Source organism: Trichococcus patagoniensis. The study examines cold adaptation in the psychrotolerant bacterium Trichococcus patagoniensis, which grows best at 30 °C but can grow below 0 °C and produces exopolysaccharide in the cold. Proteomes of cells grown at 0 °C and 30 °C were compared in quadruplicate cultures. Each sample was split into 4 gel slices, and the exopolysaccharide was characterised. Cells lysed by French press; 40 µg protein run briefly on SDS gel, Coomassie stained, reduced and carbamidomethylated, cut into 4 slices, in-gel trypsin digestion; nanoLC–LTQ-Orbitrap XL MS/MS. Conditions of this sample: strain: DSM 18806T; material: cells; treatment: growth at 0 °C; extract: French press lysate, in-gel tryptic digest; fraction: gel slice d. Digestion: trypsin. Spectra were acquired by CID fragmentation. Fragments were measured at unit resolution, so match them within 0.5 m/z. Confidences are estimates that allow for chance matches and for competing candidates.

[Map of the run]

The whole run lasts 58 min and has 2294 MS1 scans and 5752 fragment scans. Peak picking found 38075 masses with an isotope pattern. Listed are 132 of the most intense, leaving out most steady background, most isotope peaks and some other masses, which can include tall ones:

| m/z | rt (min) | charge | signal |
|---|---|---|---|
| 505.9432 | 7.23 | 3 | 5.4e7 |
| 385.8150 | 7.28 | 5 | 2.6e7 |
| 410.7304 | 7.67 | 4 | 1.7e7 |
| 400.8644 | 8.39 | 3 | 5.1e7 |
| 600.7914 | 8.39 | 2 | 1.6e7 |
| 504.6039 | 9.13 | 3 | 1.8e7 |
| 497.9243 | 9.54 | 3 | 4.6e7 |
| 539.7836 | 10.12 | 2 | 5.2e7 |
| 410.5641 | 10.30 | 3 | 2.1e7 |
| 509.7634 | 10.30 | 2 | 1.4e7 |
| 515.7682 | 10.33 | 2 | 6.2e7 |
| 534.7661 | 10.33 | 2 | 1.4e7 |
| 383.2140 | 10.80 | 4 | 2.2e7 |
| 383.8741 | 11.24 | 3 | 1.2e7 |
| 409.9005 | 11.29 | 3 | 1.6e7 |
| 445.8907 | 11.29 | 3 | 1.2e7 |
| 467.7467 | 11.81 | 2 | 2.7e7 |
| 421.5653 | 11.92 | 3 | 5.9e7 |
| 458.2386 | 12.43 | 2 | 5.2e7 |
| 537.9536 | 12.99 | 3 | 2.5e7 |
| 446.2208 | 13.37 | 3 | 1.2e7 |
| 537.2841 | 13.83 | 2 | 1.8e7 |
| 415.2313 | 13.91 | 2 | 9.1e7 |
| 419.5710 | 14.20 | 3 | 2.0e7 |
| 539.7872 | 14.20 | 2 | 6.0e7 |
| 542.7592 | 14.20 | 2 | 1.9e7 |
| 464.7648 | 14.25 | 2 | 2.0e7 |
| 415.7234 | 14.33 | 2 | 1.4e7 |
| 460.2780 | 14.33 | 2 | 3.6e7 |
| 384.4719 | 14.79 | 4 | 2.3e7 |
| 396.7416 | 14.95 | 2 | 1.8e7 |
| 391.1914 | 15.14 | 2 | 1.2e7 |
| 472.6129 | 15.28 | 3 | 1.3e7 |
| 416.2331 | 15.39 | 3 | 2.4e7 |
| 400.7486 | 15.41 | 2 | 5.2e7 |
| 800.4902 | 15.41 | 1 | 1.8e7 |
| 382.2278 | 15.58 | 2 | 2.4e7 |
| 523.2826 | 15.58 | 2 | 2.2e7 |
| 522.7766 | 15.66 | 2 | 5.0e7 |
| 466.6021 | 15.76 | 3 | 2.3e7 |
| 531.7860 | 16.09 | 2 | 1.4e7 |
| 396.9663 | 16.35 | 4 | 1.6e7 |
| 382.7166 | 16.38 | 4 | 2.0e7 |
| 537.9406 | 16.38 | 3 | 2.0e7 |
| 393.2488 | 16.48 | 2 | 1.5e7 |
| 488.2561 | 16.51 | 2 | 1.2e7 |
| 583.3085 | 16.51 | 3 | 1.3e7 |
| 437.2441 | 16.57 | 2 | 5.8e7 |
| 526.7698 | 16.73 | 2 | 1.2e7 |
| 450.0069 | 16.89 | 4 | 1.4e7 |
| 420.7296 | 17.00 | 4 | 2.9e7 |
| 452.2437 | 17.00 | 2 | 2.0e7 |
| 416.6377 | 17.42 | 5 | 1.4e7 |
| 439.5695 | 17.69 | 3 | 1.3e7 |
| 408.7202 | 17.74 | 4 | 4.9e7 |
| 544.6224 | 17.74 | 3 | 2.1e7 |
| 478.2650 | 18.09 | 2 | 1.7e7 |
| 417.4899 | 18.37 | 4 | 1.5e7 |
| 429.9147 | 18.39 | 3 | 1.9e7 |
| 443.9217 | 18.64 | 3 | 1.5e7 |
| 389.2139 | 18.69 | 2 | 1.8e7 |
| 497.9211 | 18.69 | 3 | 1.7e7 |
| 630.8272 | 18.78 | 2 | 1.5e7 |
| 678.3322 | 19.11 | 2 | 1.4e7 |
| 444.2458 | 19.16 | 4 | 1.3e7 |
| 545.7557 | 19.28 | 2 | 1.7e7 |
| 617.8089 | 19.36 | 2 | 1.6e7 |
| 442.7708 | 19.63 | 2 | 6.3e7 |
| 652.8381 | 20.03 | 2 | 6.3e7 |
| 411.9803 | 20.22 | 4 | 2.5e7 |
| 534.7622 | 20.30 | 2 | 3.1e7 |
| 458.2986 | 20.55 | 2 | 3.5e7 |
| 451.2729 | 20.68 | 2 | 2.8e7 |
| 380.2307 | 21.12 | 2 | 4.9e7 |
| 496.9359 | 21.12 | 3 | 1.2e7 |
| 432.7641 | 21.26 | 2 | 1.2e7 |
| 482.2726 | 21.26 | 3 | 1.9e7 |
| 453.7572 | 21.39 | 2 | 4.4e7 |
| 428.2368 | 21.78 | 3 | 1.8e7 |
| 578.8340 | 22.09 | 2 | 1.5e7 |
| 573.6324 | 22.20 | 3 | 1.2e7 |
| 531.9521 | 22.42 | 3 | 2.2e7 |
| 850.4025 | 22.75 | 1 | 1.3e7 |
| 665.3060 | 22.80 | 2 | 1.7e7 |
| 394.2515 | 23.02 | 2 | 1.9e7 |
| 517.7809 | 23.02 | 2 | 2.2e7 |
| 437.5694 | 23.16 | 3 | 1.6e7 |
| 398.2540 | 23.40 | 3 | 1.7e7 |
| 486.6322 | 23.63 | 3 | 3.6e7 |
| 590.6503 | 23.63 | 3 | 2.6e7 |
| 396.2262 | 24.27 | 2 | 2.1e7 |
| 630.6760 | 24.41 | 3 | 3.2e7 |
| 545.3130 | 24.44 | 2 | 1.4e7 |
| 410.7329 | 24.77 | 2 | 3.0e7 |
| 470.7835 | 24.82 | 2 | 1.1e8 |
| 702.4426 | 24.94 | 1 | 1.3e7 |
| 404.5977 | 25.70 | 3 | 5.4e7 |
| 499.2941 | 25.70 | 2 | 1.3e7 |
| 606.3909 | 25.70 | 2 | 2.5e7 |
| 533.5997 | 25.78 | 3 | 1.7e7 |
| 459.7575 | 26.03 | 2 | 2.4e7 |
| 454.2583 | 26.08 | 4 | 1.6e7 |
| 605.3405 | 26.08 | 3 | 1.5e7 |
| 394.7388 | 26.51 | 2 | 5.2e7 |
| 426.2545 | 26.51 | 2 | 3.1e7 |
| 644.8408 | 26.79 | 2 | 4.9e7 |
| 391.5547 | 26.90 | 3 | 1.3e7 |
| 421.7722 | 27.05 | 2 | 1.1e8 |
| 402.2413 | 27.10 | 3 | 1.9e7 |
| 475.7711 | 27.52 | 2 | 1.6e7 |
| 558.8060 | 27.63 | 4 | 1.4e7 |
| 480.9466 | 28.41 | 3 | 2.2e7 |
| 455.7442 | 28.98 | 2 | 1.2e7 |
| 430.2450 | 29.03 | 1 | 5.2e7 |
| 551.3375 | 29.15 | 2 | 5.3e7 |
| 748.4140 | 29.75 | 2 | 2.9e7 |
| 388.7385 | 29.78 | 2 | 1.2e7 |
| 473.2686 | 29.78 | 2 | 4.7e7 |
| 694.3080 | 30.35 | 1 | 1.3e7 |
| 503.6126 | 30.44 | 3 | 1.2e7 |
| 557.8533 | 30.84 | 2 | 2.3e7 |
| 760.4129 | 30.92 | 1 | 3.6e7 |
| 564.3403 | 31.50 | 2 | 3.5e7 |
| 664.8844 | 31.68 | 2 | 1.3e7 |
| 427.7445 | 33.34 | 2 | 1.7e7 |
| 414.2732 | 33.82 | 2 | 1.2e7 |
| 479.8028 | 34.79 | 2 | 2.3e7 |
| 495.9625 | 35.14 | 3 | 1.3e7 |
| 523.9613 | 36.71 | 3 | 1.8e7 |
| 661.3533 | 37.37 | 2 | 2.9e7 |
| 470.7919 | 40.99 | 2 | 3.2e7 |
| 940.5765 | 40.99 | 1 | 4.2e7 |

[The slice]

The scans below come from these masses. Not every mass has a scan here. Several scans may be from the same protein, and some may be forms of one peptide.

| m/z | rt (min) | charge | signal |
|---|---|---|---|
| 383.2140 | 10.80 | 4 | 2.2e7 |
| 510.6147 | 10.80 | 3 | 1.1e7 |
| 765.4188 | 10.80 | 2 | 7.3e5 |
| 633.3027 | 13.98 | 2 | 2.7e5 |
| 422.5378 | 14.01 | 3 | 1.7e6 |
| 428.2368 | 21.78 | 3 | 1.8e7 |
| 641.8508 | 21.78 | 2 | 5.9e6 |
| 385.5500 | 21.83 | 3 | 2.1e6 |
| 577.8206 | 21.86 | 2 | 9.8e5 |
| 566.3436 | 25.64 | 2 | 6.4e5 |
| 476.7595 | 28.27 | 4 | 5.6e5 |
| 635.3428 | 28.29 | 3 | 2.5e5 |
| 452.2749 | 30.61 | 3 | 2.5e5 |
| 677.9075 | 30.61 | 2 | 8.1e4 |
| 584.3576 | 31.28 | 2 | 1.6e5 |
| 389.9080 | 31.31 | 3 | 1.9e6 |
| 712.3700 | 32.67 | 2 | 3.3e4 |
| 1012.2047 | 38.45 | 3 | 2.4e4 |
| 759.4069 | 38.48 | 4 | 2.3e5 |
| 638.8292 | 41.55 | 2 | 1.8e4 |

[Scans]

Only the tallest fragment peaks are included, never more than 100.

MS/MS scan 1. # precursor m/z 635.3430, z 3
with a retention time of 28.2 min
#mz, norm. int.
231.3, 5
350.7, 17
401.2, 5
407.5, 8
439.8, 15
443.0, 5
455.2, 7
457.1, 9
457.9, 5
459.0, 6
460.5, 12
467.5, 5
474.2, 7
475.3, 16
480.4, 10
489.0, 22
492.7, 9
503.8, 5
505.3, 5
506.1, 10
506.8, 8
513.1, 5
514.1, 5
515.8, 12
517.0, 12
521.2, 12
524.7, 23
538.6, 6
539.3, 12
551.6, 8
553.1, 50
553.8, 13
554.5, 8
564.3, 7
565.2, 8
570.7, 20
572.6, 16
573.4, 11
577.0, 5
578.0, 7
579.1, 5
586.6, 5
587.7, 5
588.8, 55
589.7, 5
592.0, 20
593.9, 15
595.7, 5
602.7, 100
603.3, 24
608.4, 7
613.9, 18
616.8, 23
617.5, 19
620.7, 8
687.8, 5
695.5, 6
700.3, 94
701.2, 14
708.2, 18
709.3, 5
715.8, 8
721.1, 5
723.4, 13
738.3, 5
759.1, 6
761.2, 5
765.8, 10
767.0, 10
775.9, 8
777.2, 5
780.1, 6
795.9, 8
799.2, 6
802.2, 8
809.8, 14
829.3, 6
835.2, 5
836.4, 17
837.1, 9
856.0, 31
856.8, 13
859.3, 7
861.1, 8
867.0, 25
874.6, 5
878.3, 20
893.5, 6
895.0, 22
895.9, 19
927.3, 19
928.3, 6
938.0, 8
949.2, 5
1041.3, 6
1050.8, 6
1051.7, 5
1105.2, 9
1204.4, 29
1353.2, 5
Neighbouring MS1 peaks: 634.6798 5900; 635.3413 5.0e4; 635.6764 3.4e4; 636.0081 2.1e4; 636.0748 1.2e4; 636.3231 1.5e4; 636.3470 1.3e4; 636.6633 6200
Interpreted peaks:
  350.7 y6++
  439.8 b7++
  455.2 b4
  457.1 y4-NH3
  474.2 y4
  515.8 b9-H2O++
  524.7 b9++
  553.1 b10++
  593.9 b11-H2O++
  602.7 b11++
  603.3 y5
  700.3 y6
  701.2 y6 isotope
  715.8 b13++
  856.0 y8 or b16-H2O++
  874.6 y16++
  878.3 b7
  927.3 y9
  928.3 y9 isotope
  1204.4 b11
Candidate sequences: {"RGKIM(+15.99)FEVAGVPEEVAR": 0.99}

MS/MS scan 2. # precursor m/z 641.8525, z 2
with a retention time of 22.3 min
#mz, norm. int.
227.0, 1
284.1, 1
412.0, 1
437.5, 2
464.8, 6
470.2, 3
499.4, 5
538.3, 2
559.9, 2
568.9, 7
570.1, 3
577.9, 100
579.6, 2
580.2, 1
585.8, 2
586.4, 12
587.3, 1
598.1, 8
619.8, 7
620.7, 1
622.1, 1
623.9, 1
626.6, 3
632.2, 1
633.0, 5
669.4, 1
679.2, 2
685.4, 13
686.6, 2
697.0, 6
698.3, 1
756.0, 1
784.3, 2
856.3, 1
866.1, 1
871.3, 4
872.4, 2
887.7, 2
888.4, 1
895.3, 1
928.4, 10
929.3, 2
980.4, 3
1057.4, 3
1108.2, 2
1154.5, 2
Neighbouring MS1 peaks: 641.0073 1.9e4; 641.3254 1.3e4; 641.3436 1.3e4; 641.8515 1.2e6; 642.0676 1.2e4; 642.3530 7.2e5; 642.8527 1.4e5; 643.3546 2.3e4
Interpreted peaks:
  464.8 y8++
  499.4 y4
  577.9 y10++
  586.4 y5
  587.3 y5 isotope
  598.1 b6
  633.0 p-H2O++
  679.2 b7-H2O
  685.4 y6
  686.6 y6 isotope
  697.0 b7
  871.3 y7
  872.4 y7 isotope
  928.4 y8
  929.3 y8 isotope
  980.4 b10
  1057.4 y9
  1108.2 b11
Candidate sequences: {"GAPEGWVSPVKR": 0.99}

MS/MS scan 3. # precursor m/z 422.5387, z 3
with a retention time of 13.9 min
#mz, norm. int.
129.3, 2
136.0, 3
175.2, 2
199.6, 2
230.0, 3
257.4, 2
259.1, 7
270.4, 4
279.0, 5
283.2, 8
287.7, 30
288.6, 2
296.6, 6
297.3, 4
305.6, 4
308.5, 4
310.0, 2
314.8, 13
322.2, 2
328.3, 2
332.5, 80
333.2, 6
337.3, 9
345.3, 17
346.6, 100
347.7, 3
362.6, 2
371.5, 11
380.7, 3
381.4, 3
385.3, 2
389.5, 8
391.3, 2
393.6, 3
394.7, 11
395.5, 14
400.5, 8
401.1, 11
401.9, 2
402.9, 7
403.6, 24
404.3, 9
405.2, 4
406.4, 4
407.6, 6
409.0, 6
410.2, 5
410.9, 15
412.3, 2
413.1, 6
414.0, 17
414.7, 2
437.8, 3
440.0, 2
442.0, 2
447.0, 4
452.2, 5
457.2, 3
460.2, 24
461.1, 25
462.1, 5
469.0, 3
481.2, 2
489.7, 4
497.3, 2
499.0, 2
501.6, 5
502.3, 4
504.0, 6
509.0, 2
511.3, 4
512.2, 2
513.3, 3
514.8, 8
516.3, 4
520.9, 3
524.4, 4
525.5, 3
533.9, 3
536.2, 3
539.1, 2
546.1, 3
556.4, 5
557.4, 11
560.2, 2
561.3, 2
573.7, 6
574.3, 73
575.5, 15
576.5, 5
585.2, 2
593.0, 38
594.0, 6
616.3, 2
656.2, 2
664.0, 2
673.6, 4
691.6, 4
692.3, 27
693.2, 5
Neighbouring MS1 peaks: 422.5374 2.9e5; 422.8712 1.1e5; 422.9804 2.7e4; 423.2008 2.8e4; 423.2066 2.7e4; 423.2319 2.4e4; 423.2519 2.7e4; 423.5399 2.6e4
Interpreted peaks:
  175.2 y1
  287.7 b6++
  337.3 b7++
  346.6 y6++
  403.6 y8++
  460.2 b4
  461.1 y9++
  574.3 b6
  575.5 b6 isotope
  593.0 y5
  594.0 y5 isotope
  692.3 y6
  693.2 y6 isotope
Candidate sequences: {"DETNGGVVATM(+15.99)R": 0.95}

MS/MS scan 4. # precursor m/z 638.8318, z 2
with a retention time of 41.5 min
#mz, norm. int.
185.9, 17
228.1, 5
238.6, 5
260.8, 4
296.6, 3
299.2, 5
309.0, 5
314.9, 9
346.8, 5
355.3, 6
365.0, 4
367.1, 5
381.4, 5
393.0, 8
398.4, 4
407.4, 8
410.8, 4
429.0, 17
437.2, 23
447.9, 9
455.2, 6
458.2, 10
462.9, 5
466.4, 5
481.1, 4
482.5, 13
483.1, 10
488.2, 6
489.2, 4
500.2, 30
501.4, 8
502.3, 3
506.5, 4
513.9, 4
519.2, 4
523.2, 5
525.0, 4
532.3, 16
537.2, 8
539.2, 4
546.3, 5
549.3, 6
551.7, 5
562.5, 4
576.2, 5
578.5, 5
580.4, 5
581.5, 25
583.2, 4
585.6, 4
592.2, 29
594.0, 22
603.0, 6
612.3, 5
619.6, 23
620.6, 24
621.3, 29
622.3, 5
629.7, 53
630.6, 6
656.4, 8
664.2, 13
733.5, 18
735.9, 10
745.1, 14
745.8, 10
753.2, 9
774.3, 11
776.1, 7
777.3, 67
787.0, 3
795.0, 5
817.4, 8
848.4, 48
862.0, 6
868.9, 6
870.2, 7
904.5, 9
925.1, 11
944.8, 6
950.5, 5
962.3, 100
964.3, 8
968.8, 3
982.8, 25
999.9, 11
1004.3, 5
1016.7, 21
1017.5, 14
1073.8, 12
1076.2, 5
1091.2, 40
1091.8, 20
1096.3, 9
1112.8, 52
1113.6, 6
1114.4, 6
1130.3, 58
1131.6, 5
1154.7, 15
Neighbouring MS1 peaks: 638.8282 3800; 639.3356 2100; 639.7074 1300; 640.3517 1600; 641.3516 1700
Interpreted peaks:
  185.9 b2
  314.9 b3
  429.0 b4
  483.1 b5-NH3 or y4-H2O
  500.2 b5
  501.4 b5 isotope
  612.3 y5-H2O
  629.7 p-H2O++
  776.1 b7
  777.3 y6
  848.4 y7
  962.3 y8
  1091.2 y9
  1130.3 b10
Candidate sequences: {"NAENAFEQLLK": 0.99}

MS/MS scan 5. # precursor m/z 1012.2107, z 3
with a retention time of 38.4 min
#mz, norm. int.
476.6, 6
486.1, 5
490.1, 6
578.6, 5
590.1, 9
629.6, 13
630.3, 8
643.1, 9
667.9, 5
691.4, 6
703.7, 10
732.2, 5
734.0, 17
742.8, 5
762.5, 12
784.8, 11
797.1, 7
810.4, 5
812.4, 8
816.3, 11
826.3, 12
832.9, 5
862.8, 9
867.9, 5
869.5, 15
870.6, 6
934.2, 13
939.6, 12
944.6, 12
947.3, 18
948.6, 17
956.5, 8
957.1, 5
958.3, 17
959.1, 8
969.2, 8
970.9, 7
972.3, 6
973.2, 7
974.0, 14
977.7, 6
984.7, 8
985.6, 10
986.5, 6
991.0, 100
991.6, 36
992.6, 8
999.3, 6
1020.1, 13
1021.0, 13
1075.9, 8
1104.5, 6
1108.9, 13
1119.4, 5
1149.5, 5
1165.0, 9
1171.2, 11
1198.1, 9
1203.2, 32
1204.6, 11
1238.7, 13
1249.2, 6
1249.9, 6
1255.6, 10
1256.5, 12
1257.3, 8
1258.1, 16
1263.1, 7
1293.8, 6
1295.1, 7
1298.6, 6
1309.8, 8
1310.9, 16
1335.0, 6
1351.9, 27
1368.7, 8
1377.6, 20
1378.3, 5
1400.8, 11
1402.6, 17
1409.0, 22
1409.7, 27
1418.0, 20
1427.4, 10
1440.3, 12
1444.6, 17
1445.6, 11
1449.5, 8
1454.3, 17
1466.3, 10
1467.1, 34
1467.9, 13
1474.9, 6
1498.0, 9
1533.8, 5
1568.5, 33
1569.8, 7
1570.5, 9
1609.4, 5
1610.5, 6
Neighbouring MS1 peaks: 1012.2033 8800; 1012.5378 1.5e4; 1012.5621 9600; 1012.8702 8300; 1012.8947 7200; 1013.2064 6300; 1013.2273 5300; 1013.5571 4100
Interpreted peaks:
  630.3 b6
  784.8 b16++
  869.5 y16++
  958.3 b19++
  991.0 y18++
  1108.9 b22++
  1119.4 y10
  1165.0 b23++
  1203.2 y23++
  1238.7 b24++
  1256.5 y11
  1295.1 b25++
  1310.9 y25++
  1351.9 b26++
  1409.0 b27++ or y27-H2O++
  1418.0 y27++
  1444.6 b28++ or y28-H2O++
  1449.5 y13-NH3
  1568.5 b16
Candidate sequences: {"KASQTNPTGGILEEAAPIHVSNIM(+15.99)LIDAK": 0.99}

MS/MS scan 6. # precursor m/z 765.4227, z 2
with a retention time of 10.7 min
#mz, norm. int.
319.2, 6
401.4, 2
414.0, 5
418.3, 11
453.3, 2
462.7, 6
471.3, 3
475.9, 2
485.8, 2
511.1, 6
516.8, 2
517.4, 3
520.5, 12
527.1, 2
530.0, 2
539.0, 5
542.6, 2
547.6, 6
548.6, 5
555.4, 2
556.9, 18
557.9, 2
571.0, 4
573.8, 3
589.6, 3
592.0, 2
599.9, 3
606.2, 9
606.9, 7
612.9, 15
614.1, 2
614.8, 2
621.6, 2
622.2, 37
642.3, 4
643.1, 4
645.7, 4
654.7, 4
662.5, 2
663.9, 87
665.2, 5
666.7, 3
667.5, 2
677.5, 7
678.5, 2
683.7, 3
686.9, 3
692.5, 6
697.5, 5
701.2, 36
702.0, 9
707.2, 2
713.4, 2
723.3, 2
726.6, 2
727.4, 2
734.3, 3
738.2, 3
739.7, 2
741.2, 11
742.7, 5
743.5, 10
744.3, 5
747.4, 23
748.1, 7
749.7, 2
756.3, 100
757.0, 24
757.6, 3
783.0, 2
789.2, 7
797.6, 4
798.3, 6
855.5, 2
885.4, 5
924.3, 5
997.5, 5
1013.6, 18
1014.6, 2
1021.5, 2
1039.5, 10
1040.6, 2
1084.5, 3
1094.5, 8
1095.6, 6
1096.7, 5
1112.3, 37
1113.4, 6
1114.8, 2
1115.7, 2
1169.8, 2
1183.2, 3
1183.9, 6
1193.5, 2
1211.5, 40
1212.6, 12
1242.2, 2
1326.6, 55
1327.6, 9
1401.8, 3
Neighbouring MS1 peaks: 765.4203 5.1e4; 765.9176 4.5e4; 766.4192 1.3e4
Interpreted peaks:
  319.2 y3
  418.3 y4
  556.9 b11++
  606.2 b12++
  612.9 y12-H2O++
  622.2 y12++
  642.3 b6
  663.9 b13++
  741.2 b7
  756.3 p-H2O++
  789.2 y8
  798.3 b8
  885.4 b9
  1013.6 b10
  1014.6 b10 isotope
  1094.5 b11-H2O
  1112.3 b11
  1113.4 b11 isotope
  1193.5 b12-H2O
  1211.5 b12
  1212.6 b12 isotope
  1326.6 b13
  1327.6 b13 isotope
Candidate sequences: {"TGEPTRVGSKVVDGK": 0.99}

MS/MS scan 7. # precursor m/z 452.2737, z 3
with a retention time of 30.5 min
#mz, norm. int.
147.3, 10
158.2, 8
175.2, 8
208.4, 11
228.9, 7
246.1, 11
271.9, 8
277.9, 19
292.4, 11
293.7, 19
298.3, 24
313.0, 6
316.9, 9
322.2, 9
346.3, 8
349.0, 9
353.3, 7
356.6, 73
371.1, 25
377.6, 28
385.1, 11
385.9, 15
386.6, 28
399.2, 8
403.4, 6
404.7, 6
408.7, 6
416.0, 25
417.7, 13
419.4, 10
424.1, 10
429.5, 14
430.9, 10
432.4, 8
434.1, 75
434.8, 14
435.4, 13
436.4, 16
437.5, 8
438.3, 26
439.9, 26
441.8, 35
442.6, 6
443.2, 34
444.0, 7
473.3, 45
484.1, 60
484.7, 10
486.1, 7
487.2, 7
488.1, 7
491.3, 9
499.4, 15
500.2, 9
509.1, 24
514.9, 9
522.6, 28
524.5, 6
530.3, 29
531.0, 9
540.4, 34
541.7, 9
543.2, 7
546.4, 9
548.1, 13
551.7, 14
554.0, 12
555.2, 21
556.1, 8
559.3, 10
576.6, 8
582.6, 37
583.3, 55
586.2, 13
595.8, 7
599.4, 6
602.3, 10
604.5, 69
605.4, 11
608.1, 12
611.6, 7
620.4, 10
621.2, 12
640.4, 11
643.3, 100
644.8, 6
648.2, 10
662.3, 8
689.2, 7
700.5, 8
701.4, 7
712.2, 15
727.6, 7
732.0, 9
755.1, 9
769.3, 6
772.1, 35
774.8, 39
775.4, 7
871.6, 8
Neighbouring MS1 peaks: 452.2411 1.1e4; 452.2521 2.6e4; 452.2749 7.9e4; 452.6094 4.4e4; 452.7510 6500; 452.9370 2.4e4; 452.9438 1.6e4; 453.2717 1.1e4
Interpreted peaks:
  246.1 y2
  271.9 b2
  322.2 y6++
  356.6 b6++
  371.1 b3
  385.1 b7++
  386.6 y7++
  436.4 y8++
  441.8 b8++
  473.3 y4
  484.1 b4
  555.2 b10++ or a5
  583.3 b5
  586.2 y5
  604.5 b11++
  620.4 y11++
  643.3 y6
  712.2 b6
  769.3 b7
  772.1 y7
Candidate sequences: {"DRVIVEGINIVK": 0.99}

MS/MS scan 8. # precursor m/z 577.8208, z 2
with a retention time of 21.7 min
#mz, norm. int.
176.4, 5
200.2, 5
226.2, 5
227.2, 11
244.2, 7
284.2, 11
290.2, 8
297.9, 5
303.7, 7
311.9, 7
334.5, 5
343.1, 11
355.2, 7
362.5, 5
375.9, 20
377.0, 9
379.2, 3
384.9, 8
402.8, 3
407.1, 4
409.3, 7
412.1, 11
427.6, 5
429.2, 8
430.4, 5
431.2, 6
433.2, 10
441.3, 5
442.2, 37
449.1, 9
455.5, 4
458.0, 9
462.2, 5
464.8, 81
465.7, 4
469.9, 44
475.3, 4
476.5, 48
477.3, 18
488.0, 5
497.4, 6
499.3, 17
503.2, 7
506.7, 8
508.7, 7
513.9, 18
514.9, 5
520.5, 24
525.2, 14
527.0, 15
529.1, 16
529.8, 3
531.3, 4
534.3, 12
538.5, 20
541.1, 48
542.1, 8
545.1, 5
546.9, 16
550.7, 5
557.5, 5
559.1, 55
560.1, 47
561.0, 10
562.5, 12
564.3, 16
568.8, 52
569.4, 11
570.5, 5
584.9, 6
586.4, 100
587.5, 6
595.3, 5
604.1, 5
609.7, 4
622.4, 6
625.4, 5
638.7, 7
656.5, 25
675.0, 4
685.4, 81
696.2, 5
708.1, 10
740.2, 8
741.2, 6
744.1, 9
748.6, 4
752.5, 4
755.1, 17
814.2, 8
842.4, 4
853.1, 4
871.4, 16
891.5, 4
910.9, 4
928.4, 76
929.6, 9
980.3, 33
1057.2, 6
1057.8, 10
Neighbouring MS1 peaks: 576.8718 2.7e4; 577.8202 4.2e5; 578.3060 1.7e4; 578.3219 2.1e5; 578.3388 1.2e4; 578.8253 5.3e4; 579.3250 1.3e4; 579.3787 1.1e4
Compared with scan 2, the neutral mass is about 128.06 Da lighter. The peaks in common include scan 2's y4, y5, y6, y7, y8 and y8++. Moved by the same mass: scan 2's b6 to 469.9 (b4 here), b11 to 980.3 (b9 here).
Interpreted peaks:
  227.2 b2
  284.2 b3
  343.1 y6++
  464.8 y8++
  469.9 b4
  499.3 y4
  529.1 y9++
  568.8 p-H2O++
  586.4 y5
  587.5 y5 isotope
  685.4 y6
  871.4 y7
  928.4 y8
  980.3 b9
Candidate sequences: {"PEGWVSPVKR": 0.99}

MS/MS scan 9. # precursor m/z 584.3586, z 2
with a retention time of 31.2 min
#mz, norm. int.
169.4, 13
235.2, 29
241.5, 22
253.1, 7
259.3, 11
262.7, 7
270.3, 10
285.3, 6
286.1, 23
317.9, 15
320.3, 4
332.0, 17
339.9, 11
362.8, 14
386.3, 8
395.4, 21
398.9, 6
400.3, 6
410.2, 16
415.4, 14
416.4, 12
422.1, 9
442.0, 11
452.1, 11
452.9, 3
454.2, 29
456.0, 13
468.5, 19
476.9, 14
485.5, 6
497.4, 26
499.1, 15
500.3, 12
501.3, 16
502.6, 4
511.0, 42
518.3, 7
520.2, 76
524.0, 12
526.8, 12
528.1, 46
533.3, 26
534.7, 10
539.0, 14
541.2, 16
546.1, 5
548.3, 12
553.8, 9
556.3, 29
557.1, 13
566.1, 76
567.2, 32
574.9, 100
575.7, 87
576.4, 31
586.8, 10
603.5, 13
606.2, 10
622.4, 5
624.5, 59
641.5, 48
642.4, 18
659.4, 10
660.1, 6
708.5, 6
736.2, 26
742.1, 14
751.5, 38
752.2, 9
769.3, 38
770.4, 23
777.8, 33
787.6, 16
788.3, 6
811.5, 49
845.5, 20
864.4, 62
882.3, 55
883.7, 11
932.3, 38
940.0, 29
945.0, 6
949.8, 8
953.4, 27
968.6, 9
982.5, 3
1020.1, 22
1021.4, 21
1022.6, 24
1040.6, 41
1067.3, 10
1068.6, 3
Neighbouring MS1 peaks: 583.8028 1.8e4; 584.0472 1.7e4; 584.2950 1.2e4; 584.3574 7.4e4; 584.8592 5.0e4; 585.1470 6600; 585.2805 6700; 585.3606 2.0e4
Interpreted peaks:
  286.1 b2
  398.9 b3
  528.1 y4
  534.7 y8++
  574.9 p-H2O++
  622.4 b5-H2O
  641.5 y5
  642.4 y5 isotope
  769.3 y6
  770.4 y6 isotope
  882.3 y7
  1021.4 b8
  1068.6 y8
Candidate sequences: {"VWIKIFPHK": 0.90}

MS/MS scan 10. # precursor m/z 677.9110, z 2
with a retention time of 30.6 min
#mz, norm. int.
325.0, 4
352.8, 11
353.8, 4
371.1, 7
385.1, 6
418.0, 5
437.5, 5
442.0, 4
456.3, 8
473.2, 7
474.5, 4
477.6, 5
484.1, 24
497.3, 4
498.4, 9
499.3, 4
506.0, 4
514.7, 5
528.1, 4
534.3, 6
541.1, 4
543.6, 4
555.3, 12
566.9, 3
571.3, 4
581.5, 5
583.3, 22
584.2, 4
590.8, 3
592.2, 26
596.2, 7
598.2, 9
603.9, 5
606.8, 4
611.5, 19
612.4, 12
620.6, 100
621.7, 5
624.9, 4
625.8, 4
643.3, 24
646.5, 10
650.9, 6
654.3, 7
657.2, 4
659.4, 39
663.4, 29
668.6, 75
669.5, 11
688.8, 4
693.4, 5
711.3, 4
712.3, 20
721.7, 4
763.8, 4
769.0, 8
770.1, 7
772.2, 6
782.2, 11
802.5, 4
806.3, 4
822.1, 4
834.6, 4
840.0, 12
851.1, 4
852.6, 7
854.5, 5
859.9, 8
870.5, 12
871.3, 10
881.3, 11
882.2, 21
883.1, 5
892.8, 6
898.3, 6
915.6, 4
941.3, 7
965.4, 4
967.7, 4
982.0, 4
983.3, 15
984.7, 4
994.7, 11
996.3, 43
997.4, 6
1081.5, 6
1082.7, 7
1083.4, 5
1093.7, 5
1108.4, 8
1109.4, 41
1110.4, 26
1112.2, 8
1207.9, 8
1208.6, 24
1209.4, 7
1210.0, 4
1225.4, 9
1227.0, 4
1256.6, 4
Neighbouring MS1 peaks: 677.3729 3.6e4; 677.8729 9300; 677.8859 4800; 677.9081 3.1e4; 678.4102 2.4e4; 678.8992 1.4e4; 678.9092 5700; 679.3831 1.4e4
The same neutral mass as scan 7, at another charge and at about the same time. The peaks in common include that scan's b3, b4, b5, b6, y4, y6 and y11++.
Interpreted peaks:
  371.1 b3
  456.3 a4 or y4-NH3
  473.2 y4
  484.1 b4
  555.3 a5
  583.3 b5
  584.2 b5 isotope
  620.6 y11++
  643.3 y6
  668.6 p-H2O++
  712.3 b6
  996.3 b9
  997.4 b9 isotope
  1081.5 a10
  1109.4 b10
  1110.4 b10 isotope
  1208.6 b11
Candidate sequences: {"DRVIVEGINIVK": 0.99}

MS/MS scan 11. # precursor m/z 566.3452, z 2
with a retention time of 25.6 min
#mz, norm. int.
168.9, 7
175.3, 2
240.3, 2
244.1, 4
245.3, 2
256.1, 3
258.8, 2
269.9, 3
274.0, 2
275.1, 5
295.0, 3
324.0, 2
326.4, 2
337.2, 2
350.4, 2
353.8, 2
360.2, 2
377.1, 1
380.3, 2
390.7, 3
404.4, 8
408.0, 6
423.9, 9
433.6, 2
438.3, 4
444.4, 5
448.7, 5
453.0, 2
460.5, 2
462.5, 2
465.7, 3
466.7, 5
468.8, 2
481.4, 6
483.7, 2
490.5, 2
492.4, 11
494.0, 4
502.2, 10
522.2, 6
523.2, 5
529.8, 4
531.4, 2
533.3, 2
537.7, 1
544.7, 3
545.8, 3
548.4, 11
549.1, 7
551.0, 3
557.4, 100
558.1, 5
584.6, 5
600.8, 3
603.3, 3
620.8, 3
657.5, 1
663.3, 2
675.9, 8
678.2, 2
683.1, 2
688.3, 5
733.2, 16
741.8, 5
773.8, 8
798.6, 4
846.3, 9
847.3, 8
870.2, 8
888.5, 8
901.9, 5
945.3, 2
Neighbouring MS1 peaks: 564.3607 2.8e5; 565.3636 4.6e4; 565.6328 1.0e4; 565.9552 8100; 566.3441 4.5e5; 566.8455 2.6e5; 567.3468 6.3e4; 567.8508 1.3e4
Interpreted peaks:
  244.1 y2
  423.9 y7++
  492.4 y4
  502.2 y9++
  557.4 p-H2O++
  846.3 y7
  888.5 b8
Candidate sequences: {"EGVILKTFPK": 0.99}

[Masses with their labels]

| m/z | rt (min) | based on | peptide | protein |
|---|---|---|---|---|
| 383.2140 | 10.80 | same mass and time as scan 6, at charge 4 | TGEPTRVGSKVVDGK | rplX |
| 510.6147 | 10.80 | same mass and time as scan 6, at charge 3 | TGEPTRVGSKVVDGK | rplX |
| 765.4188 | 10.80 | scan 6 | TGEPTRVGSKVVDGK | rplX |
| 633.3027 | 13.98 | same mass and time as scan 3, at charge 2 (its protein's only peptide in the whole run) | DETNGGVVATM(+15.99)R | UTP--glucose-1-phosphate uridylyltransferase (A0A2T5IQD7) (rests on one peptide) |
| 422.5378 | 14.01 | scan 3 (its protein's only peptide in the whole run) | DETNGGVVATM(+15.99)R | UTP--glucose-1-phosphate uridylyltransferase (A0A2T5IQD7) (rests on one peptide) |
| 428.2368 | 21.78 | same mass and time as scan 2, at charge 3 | GAPEGWVSPVKR | rplP |
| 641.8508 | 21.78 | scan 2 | GAPEGWVSPVKR | rplP |
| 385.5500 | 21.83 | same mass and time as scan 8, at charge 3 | PEGWVSPVKR | rplP |
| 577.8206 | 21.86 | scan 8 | PEGWVSPVKR | rplP |
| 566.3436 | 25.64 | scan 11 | EGVILKTFPK | rplX |
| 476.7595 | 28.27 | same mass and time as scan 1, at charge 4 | RGKIM(+15.99)FEVAGVPEEVAR | rplP |
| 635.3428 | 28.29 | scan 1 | RGKIM(+15.99)FEVAGVPEEVAR | rplP |
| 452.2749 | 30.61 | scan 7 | DRVIVEGINIVK | rplX |
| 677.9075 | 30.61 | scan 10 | DRVIVEGINIVK | rplX |
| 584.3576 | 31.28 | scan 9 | VWIKIFPHK | rplP |
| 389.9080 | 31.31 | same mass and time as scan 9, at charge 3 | VWIKIFPHK | rplP |
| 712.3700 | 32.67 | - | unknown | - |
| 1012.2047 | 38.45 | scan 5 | KASQTNPTGGILEEAAPIHVSNIM(+15.99)LIDAK | rplX |
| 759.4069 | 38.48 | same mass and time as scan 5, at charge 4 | KASQTNPTGGILEEAAPIHVSNIM(+15.99)LIDAK | rplX |
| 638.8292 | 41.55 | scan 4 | NAENAFEQLLK | proB |

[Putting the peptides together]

- Scans 1, 2, 8 and 9: 4 peptides of Large ribosomal subunit protein uL16 (rplP, A0A2T5IP78). These scans cover residues 64-72 and 88-115 of its 144 residues.
- Scans 5, 6, 7, 10 and 11: 4 peptides of Large ribosomal subunit protein uL24 (rplX, A0A2T5IP82). These scans cover residues 20-29, 31-42 and 46-89 of its 102 residues.